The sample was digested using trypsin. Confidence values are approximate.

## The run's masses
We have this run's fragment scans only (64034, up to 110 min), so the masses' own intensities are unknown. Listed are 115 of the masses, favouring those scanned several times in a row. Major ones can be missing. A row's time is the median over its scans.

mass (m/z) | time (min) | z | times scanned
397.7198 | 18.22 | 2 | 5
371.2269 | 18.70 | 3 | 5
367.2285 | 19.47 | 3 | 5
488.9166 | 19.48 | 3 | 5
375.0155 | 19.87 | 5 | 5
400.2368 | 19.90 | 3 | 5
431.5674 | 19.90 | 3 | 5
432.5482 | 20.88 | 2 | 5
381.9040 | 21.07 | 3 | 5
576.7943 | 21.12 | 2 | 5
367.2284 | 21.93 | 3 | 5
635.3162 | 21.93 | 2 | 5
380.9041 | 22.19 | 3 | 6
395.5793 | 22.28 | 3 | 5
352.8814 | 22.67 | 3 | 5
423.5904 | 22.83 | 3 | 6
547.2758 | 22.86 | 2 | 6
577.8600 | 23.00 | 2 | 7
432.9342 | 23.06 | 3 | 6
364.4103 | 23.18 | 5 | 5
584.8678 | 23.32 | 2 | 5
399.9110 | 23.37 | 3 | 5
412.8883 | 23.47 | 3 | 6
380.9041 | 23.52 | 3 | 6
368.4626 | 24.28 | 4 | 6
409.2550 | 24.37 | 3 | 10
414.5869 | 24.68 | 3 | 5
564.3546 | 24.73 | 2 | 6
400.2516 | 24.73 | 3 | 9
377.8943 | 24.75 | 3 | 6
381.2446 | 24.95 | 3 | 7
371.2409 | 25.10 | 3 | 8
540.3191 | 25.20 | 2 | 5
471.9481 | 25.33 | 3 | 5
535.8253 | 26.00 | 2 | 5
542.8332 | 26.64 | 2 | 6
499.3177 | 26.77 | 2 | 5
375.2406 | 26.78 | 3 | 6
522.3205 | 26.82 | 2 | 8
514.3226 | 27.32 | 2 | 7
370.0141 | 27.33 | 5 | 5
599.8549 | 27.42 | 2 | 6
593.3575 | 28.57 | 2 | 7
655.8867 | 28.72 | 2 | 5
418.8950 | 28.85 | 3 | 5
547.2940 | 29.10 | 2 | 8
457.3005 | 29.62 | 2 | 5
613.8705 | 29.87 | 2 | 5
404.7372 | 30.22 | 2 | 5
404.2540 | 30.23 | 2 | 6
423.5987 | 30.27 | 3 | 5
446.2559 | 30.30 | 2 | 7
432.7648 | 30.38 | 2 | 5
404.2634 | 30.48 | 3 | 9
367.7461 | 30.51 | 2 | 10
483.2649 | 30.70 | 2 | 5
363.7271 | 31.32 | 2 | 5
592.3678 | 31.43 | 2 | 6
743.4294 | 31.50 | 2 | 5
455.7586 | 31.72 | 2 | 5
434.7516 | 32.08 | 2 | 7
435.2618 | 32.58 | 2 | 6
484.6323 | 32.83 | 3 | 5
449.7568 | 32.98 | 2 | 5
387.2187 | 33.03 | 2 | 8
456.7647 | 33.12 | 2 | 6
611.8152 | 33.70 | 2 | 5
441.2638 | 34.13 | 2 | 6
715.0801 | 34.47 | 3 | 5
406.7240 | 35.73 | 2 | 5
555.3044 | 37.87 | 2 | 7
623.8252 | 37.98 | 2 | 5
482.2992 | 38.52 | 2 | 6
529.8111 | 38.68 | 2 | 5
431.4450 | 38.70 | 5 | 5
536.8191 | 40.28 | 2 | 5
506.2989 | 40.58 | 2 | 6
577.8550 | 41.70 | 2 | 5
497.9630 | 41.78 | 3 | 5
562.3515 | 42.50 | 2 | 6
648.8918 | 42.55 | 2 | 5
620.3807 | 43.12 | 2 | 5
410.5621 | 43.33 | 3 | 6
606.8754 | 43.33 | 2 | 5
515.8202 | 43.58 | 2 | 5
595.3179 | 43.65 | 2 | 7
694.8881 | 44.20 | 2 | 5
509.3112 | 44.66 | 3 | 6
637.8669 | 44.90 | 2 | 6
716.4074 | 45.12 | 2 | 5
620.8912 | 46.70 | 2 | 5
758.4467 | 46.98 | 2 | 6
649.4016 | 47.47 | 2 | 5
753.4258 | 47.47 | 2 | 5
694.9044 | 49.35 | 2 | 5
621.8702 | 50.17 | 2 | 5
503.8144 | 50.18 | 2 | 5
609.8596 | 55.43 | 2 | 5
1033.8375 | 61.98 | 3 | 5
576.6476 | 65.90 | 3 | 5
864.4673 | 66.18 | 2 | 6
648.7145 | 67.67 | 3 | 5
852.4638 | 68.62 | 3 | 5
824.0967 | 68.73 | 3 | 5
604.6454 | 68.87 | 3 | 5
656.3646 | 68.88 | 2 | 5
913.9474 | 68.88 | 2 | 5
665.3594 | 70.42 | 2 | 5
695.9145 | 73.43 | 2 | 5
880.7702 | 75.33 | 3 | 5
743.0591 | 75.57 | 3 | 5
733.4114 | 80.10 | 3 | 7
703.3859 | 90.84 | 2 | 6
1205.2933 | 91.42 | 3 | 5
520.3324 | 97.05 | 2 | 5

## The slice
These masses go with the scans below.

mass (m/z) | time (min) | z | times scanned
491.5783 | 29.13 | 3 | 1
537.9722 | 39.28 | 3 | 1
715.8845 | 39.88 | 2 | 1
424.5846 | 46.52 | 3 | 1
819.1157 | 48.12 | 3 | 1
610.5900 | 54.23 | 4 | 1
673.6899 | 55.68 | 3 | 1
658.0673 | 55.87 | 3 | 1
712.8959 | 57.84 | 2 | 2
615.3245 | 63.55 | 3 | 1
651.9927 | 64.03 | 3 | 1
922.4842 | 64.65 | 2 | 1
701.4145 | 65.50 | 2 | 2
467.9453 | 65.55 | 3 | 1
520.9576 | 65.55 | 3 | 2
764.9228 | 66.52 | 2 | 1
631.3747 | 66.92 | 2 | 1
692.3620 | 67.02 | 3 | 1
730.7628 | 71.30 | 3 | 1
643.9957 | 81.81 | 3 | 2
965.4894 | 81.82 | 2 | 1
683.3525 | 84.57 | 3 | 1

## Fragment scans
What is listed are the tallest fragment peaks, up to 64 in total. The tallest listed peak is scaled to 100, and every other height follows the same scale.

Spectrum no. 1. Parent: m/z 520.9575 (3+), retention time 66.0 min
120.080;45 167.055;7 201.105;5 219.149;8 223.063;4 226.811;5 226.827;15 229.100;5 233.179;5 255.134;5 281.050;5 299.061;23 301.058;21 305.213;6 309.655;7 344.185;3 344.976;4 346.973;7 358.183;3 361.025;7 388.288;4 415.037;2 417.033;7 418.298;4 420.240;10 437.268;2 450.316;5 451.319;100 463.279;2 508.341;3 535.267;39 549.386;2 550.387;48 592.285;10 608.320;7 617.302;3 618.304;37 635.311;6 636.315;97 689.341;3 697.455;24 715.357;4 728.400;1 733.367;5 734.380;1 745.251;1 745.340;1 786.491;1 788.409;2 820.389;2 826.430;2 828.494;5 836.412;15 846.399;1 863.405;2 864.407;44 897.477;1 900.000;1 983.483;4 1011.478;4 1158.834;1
Assigned peaks: 451.319 y1, 550.387 y2, 697.455 y3, 828.494 y4, 463.279 y5(2+), 420.240 b1, 535.267 b2, 636.315 b3, 733.367 b4, 864.407 b5, 1011.478 b6, 618.304 b3-18, 715.357 b4-18, 846.399 b5-18, 608.320 a3, 836.412 a5, 983.483 a6, 201.105 internal PM-28, 229.100 internal PM, 120.080 Imm-F, 305.213 cleaved tag
ID: (+304.21)-DN(+0.98)TPMFVK(+304.21)
Probability: 0.99
Lower-ranked matches: -

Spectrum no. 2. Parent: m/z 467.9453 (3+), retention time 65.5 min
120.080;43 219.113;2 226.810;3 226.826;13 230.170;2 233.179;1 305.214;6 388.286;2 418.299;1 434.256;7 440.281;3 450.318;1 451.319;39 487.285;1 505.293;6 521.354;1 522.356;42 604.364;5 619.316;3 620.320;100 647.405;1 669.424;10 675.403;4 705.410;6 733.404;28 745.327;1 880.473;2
Assigned peaks: 451.319 y1, 522.356 y2, 669.424 y3, 434.256 b1, 505.293 b2, 620.320 b3, 733.404 b4, 880.473 b5, 487.285 b2-18, 705.410 a4, 219.113 internal FA, 120.080 Imm-F, 305.214 cleaved tag
ID: (+304.21)-EADIFAK(+304.21)
Probability: 0.99
Lower-ranked matches: -

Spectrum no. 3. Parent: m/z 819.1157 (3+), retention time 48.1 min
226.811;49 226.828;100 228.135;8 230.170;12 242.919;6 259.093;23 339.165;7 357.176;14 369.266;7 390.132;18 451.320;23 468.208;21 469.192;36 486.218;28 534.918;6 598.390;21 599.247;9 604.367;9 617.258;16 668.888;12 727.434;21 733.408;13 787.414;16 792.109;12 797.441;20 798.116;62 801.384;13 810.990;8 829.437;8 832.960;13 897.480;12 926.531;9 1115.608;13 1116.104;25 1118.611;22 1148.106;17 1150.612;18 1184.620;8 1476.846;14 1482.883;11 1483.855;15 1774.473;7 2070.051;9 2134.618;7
Assigned peaks: 451.320 y1, 598.390 y2, 727.434 y3, 926.531 y5, 1184.620 y7, 369.266 b1(2+), 829.437 b9(2+)
ID: (+304.21)-K(+304.21)QTM(+15.99)SAEEQAEFK(+304.21)
Probability: 0.90
Lower-ranked matches: -

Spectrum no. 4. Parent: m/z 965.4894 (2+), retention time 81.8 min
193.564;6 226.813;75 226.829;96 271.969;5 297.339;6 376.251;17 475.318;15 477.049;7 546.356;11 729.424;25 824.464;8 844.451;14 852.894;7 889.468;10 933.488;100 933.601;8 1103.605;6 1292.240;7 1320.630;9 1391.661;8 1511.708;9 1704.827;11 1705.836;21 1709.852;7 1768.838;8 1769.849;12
Assigned peaks: 729.424 y7, 844.451 y8, 376.251 b1, 475.318 b2, 546.356 b3, 824.464 b5, 1320.630 y12-64, 1391.661 y13-64, 933.488 parent-64(2+)
ID: (+304.21)-AVAFMM(+15.99)DDALLAGER
Probability: 0.85
Lower-ranked matches: (+304.21)-AVAFM(+15.99)MDDALLAGER (0.05)

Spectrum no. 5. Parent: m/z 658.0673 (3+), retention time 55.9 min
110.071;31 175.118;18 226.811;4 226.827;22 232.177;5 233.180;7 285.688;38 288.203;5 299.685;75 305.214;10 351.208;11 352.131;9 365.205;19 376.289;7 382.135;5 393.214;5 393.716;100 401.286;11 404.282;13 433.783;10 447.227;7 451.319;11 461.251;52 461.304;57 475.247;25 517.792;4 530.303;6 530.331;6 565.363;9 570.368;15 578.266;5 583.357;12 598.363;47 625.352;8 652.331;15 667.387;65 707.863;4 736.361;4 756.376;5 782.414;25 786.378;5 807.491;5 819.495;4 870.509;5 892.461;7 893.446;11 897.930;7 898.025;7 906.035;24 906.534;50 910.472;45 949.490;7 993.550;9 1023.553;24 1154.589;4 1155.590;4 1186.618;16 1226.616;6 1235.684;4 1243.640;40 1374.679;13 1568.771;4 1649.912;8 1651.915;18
Assigned peaks: 451.319 y1, 565.363 y2, 807.491 y4, 993.550 y6, 1235.684 y8, 433.783 b2(2+), 583.357 b5(2+), 305.214 cleaved tag
ID: (+304.21)-K(+304.21)EIGELENK(+304.21)
Probability: 0.90
Lower-ranked matches: -
Probable second peptide in the scan: (+304.21)-VGHMGYIQDHELIR (3+, m/z 658.02): 175.118 y1, 288.203 y2, 401.286 y3, 461.304 b2, 530.331 y4, 598.363 b3, 667.387 y5, 782.414 y6, 910.472 y7, 949.490 b6, 1023.553 y8, 1186.618 y9, 1243.640 y10, 1374.679 y11, 1568.771 y13

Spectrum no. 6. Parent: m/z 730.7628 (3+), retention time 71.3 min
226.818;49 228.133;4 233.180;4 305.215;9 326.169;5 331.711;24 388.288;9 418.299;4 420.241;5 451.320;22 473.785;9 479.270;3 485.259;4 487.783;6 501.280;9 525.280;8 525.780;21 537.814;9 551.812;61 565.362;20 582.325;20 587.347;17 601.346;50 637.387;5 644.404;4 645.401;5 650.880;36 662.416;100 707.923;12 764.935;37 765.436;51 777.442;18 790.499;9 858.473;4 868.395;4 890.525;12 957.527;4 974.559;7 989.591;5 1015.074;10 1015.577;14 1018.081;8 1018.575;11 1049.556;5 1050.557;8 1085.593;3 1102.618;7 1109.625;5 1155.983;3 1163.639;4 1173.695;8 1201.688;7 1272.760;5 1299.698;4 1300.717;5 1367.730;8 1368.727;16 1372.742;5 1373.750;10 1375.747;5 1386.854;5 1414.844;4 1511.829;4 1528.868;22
Assigned peaks: 451.320 y1, 565.362 y2, 662.416 y3, 331.711 y3(2+), 777.442 y4, 890.525 y5, 989.591 y6, 420.241 b1, 974.559 b6, 487.783 b6(2+), 1102.618 b7, 551.812 b7(2+), 1201.688 b8, 601.346 b8(2+), 650.880 b9(2+), 1528.868 b11, 764.935 b11(2+), 644.404 y3-18, 957.527 b6-17, 479.270 b6-17(2+), 1085.593 b7-17, 1511.829 b11-17, 1173.695 a8, 228.133 internal VQ, 326.169 internal LDP, 305.215 cleaved tag, 765.436 b11(2+) iso1
ID: (+304.21)-DREGIVQVVLDPNK(+304.21)
Probability: 0.99
Lower-ranked matches: -

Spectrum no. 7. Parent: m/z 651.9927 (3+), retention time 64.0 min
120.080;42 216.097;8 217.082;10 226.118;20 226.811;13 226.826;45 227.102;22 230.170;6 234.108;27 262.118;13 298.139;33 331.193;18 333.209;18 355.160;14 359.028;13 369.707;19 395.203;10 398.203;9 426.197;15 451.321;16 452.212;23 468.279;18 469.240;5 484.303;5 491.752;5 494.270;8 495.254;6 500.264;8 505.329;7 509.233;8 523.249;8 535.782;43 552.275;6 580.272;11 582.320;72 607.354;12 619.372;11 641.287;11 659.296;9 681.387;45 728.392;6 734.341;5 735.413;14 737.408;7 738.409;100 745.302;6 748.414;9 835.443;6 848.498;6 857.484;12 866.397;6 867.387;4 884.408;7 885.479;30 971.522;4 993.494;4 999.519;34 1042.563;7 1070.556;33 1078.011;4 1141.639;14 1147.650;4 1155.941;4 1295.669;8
Assigned peaks: 234.108 y2, 659.296 y7, 884.408 y10, 468.279 b1, 582.320 b2, 681.387 b3, 738.409 b4, 885.479 b5, 999.519 b6, 1070.556 b7, 1295.669 b10, 216.097 y2-18, 217.082 y2-17, 641.287 y7-18, 866.397 y10-18, 867.387 y10-17, 857.484 a5, 971.522 a6, 1042.563 a7, 226.118 internal APG, 227.102 internal PE, 262.118 internal FN, 298.139 internal APE, 355.160 internal GAPE, 426.197 internal PEAGA, 452.212 internal PGAPE, 523.249 internal PGAPEA, 120.080 Imm-F
ID: (+304.21)-YNVGFNAPGAPEAGATN
Probability: 0.99
Lower-ranked matches: -

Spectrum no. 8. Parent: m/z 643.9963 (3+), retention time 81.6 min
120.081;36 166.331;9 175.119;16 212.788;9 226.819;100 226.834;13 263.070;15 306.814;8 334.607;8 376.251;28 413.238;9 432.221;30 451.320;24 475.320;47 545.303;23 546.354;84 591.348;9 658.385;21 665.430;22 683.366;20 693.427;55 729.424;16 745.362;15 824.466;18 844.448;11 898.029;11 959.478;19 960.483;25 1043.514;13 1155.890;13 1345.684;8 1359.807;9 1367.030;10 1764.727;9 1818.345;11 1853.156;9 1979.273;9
Same neutral mass as scan 4, at another charge and at about the same time. Recurring here: scan 4's b1, b2, b3, b5, y7 and y8.
Assigned peaks: 175.119 y1, 432.221 y4, 545.303 y5, 658.385 y6, 729.424 y7, 844.448 y8, 959.478 y9, 376.251 b1, 475.320 b2, 546.354 b3, 693.427 b4, 824.466 b5, 665.430 a4, 263.070 internal M(+15.99)D, 413.238 internal DALL, 120.081 Imm-F
ID: (+304.21)-AVAFMM(+15.99)DDALLAGER
Probability: 0.98
Lower-ranked matches: -

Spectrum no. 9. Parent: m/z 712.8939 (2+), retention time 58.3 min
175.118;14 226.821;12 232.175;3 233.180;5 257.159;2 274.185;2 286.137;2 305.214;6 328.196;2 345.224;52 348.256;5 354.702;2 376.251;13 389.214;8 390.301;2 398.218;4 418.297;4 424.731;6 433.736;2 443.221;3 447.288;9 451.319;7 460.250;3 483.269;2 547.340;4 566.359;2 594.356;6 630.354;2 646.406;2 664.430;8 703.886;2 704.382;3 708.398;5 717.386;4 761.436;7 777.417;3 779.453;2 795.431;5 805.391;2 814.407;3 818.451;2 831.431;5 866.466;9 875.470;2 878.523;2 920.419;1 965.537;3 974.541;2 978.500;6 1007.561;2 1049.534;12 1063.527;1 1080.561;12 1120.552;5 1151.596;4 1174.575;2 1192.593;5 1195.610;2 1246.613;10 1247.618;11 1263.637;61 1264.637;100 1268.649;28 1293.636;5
Assigned peaks: 175.118 y1, 274.185 y2, 345.224 y3, 460.250 y4, 630.354 y6, 717.386 y7, 831.431 y8, 978.500 y9, 1049.534 y10, 376.251 b1, 447.288 b2, 594.356 b3, 708.398 b4, 795.431 b5, 866.466 b6, 965.537 b7, 1080.561 b8, 1151.596 b9, 257.159 y2-17, 328.196 y3-17, 443.221 y4-17, 814.407 y8-17, 777.417 b5-18, 1063.527 b8-17, 348.256 a1, 566.359 a3, 703.886 parent-18(2+), 704.382 parent-17(2+), 286.137 internal AVD, 305.214 cleaved tag
ID: (+304.21)-AAFNSAVDAVR
Probability: 0.99
Lower-ranked matches: -
Probable second peptide in the scan: (+304.21)-LEVDGGVK(+304.21) (2+, m/z 712.93): 451.319 y1, 547.340 b2, 646.406 b3, 664.430 y4, 761.436 b4, 779.453 y5, 818.451 b5, 878.523 y6, 974.541 b7, 1007.561 y7

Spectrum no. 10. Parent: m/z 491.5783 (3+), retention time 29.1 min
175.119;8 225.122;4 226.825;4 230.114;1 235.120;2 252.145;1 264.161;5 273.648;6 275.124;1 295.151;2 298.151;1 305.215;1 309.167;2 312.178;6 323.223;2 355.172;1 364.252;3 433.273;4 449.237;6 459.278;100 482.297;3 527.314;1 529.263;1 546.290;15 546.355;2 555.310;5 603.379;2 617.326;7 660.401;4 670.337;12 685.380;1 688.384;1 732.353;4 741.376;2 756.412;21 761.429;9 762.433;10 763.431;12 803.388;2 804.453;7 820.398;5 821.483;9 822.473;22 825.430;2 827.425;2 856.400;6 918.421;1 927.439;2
Assigned peaks: 175.119 y1, 312.178 y2, 449.237 y3, 225.122 y3(2+), 546.290 y4, 273.648 y4(2+), 617.326 y5, 309.167 y5(2+), 732.353 y6, 803.388 y7, 918.421 y8, 555.310 b2, 670.337 b3, 741.376 b4, 856.400 b5, 927.439 b6, 295.151 y2-17, 529.263 y4-17, 364.252 a1, 527.314 a2, 305.215 cleaved tag
ID: (+304.21)-SYDADAPHHR
Probability: 0.99
Lower-ranked matches: -

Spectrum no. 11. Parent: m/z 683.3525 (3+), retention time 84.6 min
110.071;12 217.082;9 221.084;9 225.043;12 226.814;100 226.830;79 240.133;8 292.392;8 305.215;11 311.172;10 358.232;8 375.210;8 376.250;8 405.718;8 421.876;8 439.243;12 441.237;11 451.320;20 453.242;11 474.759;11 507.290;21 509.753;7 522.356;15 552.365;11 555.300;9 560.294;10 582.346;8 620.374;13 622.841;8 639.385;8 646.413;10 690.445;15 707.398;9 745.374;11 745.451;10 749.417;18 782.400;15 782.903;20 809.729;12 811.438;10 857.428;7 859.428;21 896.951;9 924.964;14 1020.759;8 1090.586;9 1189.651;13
Assigned peaks: 376.250 b1, 507.290 b2, 620.374 b3, 749.417 b4, 1090.586 b9, 1189.651 b10, 859.428 b14(2+), 110.071 Imm-H, 305.215 cleaved tag
ID: (+304.21)-AMIEAGAAAVHFEDQLA
Probability: 0.90
Lower-ranked matches: -

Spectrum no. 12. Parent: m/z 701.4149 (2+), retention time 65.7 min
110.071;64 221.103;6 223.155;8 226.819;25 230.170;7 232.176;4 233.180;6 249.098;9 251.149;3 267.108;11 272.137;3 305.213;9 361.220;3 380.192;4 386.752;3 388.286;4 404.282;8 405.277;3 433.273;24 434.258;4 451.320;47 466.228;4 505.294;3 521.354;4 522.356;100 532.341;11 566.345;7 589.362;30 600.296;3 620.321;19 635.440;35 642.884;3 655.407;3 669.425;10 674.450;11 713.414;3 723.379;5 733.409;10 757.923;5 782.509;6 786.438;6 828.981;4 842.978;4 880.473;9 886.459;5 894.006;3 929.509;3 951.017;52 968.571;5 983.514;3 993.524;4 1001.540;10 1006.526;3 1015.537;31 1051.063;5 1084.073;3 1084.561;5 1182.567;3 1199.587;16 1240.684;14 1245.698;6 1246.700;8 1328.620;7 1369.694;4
The same neutral mass as scan 2, in a different charge state and at about the same time. Recurring here: that scan's b1, b2, b3, b4, b5, y1, y2 and y3.
Assigned peaks: 451.320 y1, 522.356 y2, 669.425 y3, 782.509 y4, 968.571 y6, 434.258 b1, 505.294 b2, 620.321 b3, 733.409 b4, 880.473 b5, 305.213 cleaved tag
ID: (+304.21)-EADIFAK(+304.21)
Probability: 0.99
Lower-ranked matches: -

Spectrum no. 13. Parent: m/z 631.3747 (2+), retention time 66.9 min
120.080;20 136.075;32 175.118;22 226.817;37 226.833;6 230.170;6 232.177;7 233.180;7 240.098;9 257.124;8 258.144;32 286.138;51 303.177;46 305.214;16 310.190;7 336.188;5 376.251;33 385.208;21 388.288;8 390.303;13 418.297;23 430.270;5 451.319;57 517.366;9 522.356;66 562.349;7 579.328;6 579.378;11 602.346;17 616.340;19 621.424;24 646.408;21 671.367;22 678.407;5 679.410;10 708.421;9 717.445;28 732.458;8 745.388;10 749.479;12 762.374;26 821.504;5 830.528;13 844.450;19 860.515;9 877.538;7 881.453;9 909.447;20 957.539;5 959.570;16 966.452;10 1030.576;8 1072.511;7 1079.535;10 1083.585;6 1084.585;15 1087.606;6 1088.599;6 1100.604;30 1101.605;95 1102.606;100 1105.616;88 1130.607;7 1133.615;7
Assigned peaks: 175.118 y1, 303.177 y2, 616.340 y5, 745.388 y6, 844.450 y7, 418.297 b1, 517.366 b2, 646.408 b3, 717.445 b4, 830.528 b5, 959.570 b6, 390.303 a1, 305.214 cleaved tag
ID: (+304.21)-IVEALEQR
Probability: 0.99
Lower-ranked matches: -
Probable second peptide in the scan: (+304.21)-AFGVHIEEEGLAYR (3+, m/z 632.34): 579.328 y5, 679.410 b4, 966.452 y8, 1079.535 y9

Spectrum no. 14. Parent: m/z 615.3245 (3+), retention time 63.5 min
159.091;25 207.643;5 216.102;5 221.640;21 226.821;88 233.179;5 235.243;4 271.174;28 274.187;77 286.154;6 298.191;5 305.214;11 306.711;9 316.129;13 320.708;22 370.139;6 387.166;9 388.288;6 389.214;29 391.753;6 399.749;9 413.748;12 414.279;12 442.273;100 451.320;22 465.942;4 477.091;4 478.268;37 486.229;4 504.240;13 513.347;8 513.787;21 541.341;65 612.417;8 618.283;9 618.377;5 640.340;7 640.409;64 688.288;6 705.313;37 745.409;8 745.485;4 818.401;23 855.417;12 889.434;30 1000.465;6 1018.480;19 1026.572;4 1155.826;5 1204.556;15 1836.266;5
Assigned peaks: 274.187 y2, 389.214 y3, 504.240 y4, 618.283 y5, 705.313 y6, 818.401 y7, 889.434 y8, 1018.480 y9, 1204.556 y10, 442.273 b1, 221.640 b1(2+), 541.341 b2, 271.174 b2(2+), 640.409 b3, 320.708 b3(2+), 413.748 b4(2+), 478.268 b5(2+), 1026.572 b6, 513.787 b6(2+), 486.229 y4-18, 688.288 y6-17, 1000.465 y9-18, 414.279 a1, 513.347 a2, 612.417 a3, 286.154 internal VW, 316.129 internal WE, 387.166 internal WEA, 159.091 Imm-W, 305.214 cleaved tag
ID: (+304.21)-HVVWEALSNDDVR
Probability: 0.99
Lower-ranked matches: -

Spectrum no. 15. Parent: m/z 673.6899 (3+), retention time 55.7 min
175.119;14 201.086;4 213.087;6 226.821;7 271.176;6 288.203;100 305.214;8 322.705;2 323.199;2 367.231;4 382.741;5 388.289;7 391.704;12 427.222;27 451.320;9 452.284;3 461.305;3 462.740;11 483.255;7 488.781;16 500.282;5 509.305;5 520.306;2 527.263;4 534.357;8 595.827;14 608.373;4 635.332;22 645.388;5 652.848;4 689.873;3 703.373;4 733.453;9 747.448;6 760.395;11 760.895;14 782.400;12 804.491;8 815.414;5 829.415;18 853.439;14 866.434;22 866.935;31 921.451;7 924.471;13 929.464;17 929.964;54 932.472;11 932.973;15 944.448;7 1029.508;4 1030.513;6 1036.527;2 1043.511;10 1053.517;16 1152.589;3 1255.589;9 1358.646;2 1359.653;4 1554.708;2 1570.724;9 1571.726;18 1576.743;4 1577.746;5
Assigned peaks: 175.119 y1, 288.203 y2, 500.282 y4, 829.415 y7, 944.448 y8, 1043.511 y9, 1255.589 y11, 452.284 b1, 509.305 b2, 608.373 b3, 382.741 b4(2+), 488.781 b6(2+), 595.827 b8(2+), 652.848 b9(2+), 703.373 b10(2+), 760.395 b11(2+), 866.434 b13(2+), 271.176 y2-17, 483.255 y4-17, 747.448 b4-17, 305.214 cleaved tag, 760.895 b11(2+) iso1, 866.935 b13(2+) iso1
ID: (+304.21)-FGVRPDVDNTNPDLR
Probability: 0.99
Lower-ranked matches: -

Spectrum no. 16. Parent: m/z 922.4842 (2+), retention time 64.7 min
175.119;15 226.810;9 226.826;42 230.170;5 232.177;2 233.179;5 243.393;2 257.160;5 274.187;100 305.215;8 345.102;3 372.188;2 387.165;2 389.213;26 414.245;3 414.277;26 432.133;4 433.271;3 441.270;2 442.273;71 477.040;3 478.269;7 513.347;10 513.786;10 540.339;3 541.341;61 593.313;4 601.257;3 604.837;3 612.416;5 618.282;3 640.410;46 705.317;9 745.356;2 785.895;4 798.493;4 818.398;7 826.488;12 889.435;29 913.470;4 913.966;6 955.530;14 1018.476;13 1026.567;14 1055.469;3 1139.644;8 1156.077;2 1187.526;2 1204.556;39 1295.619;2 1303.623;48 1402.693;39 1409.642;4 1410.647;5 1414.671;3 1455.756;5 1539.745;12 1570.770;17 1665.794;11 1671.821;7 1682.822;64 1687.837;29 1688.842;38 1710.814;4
The same neutral mass as scan 14, in a different charge state. Recurring here: scan 14's y2, y3, y5, y6, y7, y8, y9 and y10.
Assigned peaks: 175.119 y1, 274.187 y2, 389.213 y3, 618.282 y5, 705.317 y6, 818.398 y7, 889.435 y8, 1018.476 y9, 1204.556 y10, 1303.623 y11, 1402.693 y12, 442.273 b1, 541.341 b2, 640.410 b3, 826.488 b4, 955.530 b5, 1026.567 b6, 513.786 b6(2+), 1139.644 b7, 1455.756 b10, 1570.770 b11, 785.895 b11(2+), 257.160 y2-17, 372.188 y3-17, 601.257 y5-17, 1187.526 y10-17, 604.837 b8-18(2+), 414.277 a1, 513.347 a2, 612.416 a3, 798.493 a4, 913.470 parent-18(2+), 913.966 parent-17(2+), 345.102 internal NDD, 387.165 internal WEA, 432.133 internal SNDD, 305.215 cleaved tag
ID: (+304.21)-HVVWEALSNDDVR
Probability: 0.99
Lower-ranked matches: -

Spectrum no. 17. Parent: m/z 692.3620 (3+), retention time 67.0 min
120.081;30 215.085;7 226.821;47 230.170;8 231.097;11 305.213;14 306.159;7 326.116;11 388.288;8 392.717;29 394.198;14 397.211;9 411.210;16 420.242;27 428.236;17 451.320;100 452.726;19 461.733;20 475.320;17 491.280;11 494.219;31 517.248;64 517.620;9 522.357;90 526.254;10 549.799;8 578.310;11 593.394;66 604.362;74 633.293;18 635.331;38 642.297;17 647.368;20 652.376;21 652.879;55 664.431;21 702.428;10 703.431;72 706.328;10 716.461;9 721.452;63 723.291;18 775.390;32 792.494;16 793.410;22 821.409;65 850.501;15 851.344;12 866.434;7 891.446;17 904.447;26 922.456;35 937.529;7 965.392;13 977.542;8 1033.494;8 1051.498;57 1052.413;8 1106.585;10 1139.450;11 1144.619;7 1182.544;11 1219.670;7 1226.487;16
Assigned peaks: 451.320 y1, 522.357 y2, 593.394 y3, 664.431 y4, 721.452 y5, 792.494 y6, 420.242 b1, 491.280 b2, 578.310 b3, 635.331 b4, 821.409 b5, 922.456 b6, 1051.498 b7, 1182.544 b8, 904.447 b6-18, 1033.494 b7-18, 793.410 a5, 231.097 internal TE, 305.213 cleaved tag
ID: (+304.21)-N(+0.98)ASGWTEMTAGAAAK(+304.21)
Probability: 0.99
Lower-ranked matches: -

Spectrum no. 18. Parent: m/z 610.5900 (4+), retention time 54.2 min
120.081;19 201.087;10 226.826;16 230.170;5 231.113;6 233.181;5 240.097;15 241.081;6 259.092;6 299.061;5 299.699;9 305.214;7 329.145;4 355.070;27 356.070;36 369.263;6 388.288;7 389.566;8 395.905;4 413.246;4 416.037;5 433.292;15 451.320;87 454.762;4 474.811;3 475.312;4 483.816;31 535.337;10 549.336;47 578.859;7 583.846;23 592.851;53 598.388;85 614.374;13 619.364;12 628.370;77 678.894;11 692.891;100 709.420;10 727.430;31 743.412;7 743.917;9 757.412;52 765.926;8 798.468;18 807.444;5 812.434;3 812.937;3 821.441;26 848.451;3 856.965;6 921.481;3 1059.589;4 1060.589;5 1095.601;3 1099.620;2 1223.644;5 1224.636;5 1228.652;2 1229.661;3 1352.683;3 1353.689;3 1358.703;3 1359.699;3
Relative to scan 3, this peptide measures about 15.99 Da lighter. Shared peaks include scan 3's b1(2+), y1, y2 and y3. Shifted by that mass, divided by the ion's charge: scan 3's b9(2+) to 821.441.
Assigned peaks: 451.320 y1, 598.388 y2, 299.699 y2(2+), 727.430 y3, 798.468 y4, 369.263 b1(2+), 433.292 b2(2+), 483.816 b3(2+), 549.336 b4(2+), 592.851 b5(2+), 628.370 b6(2+), 692.891 b7(2+), 757.412 b8(2+), 821.441 b9(2+), 856.965 b10(2+), 921.481 b11(2+), 709.420 y3-18, 454.762 y5-18(2+), 474.811 b3-18(2+), 583.846 b5-18(2+), 619.364 b6-18(2+), 812.434 b9-18(2+), 812.937 b9-17(2+), 848.451 b10-17(2+), 201.087 internal AE, 241.081 internal EE-18, 259.092 internal EE, 329.145 internal EQA, 120.081 Imm-F, 305.214 cleaved tag, 475.312 b3-18(2+) iso1
ID: (+304.21)-K(+304.21)QTMSAEEQAEFK(+304.21)
Probability: 0.99
Lower-ranked matches: -

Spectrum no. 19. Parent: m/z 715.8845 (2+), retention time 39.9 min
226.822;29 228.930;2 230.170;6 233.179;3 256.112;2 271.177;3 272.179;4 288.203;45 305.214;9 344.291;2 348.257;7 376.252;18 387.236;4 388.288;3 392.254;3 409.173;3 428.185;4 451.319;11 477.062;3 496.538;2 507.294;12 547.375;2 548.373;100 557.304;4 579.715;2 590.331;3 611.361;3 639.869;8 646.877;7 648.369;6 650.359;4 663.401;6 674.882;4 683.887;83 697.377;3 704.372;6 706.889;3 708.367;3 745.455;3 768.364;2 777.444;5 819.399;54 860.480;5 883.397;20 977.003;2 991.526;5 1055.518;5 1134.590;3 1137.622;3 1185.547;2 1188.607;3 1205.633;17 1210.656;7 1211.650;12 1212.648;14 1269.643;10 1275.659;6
Assigned peaks: 451.319 y1, 548.373 y2, 663.401 y3, 777.444 y4, 1055.518 y6, 376.252 b1, 507.294 b2, 768.364 b4, 883.397 b5, 860.480 y5-64, 991.526 y6-64, 590.331 b3-64, 704.372 b4-64, 819.399 b5-64, 348.257 a1, 683.887 parent-64(2+), 305.214 cleaved tag
ID: (+304.21)-AMM(+15.99)NDPK(+304.21)
Probability: 0.99
Lower-ranked matches: -

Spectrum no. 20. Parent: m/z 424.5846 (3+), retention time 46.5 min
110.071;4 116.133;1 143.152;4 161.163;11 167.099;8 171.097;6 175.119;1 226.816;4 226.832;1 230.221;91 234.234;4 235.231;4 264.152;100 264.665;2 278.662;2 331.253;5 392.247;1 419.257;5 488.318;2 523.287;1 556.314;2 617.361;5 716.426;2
Assigned peaks: 175.119 y1, 488.318 y4, 617.361 y5, 716.426 y6, 419.257 b1, 556.314 b2, 278.662 b2(2+), 110.071 Imm-H
ID: (+304.21)-NHVESLLR
Probability: 0.90
Lower-ranked matches: -

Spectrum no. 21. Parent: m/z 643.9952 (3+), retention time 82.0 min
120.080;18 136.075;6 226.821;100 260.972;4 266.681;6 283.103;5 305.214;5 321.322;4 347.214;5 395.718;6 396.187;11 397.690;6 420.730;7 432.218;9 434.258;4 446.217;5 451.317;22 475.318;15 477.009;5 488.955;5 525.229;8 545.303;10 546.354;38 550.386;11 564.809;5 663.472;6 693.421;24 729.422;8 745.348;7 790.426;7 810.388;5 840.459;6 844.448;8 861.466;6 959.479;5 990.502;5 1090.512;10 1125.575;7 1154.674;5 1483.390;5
The same neutral mass as scan 4, at another charge and at about the same time. A modification may sit on another residue here, which would move the fragments between the two sites. Shared peaks include that scan's b2, b3, y7 and y8.
Assigned peaks: 432.218 y4, 545.303 y5, 729.422 y7, 844.448 y8, 959.479 y9, 1090.512 y10, 475.318 b2, 546.354 b3, 693.421 b4, 840.459 b5, 120.080 Imm-F, 305.214 cleaved tag
ID: (+304.21)-AVAFM(+15.99)MDDALLAGER
Probability: 0.99
Lower-ranked matches: -

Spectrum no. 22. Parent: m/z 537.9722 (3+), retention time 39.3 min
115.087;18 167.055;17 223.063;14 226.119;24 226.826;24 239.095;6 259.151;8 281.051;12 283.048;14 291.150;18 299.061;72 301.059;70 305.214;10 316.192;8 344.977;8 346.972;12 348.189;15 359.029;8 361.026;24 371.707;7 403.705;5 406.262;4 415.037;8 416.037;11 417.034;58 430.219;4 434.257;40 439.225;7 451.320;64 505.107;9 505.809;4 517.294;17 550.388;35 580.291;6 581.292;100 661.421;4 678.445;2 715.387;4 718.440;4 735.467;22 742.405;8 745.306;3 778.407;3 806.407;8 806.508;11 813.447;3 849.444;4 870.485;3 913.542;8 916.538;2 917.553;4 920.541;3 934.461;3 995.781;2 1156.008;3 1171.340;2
Assigned peaks: 451.320 y1, 550.388 y2, 678.445 y3, 735.467 y4, 806.508 y5, 434.257 b1, 581.292 b2, 806.407 b4, 934.461 b6, 661.421 y3-17, 718.440 y4-17, 517.294 b2-64, 742.405 b4-64, 813.447 b5-64, 406.262 a1, 778.407 a4, 305.214 cleaved tag
ID: (+304.21)-EM(+15.99)PQAGQVK(+304.21)
Probability: 0.99
Lower-ranked matches: -

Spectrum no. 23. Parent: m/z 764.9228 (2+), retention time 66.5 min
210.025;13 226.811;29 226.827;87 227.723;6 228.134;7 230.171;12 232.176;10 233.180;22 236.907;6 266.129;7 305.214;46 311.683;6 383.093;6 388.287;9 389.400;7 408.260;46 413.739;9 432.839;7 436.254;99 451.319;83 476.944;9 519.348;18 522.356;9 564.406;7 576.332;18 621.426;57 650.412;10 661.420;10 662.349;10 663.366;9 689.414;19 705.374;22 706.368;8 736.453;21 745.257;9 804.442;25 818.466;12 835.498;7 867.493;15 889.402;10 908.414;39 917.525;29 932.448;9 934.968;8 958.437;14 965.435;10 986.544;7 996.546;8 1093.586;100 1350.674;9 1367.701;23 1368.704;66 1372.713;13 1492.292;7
Assigned peaks: 451.319 y1, 564.406 y2, 621.426 y3, 736.453 y4, 867.493 y5, 996.546 y6, 1093.586 y7, 436.254 b1, 662.349 b3, 908.414 b5, 965.435 b6, 408.260 a1, 305.214 cleaved tag
ID: (+304.21)-MPEMDGIK(+304.21)
Probability: 0.99
Lower-ranked matches: -

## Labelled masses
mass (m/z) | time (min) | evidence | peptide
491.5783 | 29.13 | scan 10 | (+304.21)-SYDADAPHHR
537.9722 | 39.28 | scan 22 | (+304.21)-EM(+15.99)PQAGQVK(+304.21)
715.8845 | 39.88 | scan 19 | (+304.21)-AMM(+15.99)NDPK(+304.21)
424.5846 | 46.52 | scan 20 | (+304.21)-NHVESLLR
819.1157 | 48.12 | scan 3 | (+304.21)-K(+304.21)QTM(+15.99)SAEEQAEFK(+304.21)
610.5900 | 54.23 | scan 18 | (+304.21)-K(+304.21)QTMSAEEQAEFK(+304.21)
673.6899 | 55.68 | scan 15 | (+304.21)-FGVRPDVDNTNPDLR
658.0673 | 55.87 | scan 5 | (+304.21)-K(+304.21)EIGELENK(+304.21)
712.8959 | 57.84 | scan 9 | (+304.21)-AAFNSAVDAVR
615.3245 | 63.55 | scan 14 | (+304.21)-HVVWEALSNDDVR
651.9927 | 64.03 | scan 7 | (+304.21)-YNVGFNAPGAPEAGATN
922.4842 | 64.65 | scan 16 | (+304.21)-HVVWEALSNDDVR
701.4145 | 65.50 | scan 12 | (+304.21)-EADIFAK(+304.21)
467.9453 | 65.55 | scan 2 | (+304.21)-EADIFAK(+304.21)
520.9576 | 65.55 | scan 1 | (+304.21)-DN(+0.98)TPMFVK(+304.21)
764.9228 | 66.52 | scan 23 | (+304.21)-MPEMDGIK(+304.21)
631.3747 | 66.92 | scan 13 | (+304.21)-IVEALEQR
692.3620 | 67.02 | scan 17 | (+304.21)-N(+0.98)ASGWTEMTAGAAAK(+304.21)
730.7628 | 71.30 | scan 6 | (+304.21)-DREGIVQVVLDPNK(+304.21)
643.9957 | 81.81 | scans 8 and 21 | (+304.21)-AVAFM(+15.99)MDDALLAGER
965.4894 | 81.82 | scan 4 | (+304.21)-AVAFMM(+15.99)DDALLAGER (site uncertain)
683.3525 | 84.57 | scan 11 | (+304.21)-AMIEAGAAAVHFEDQLA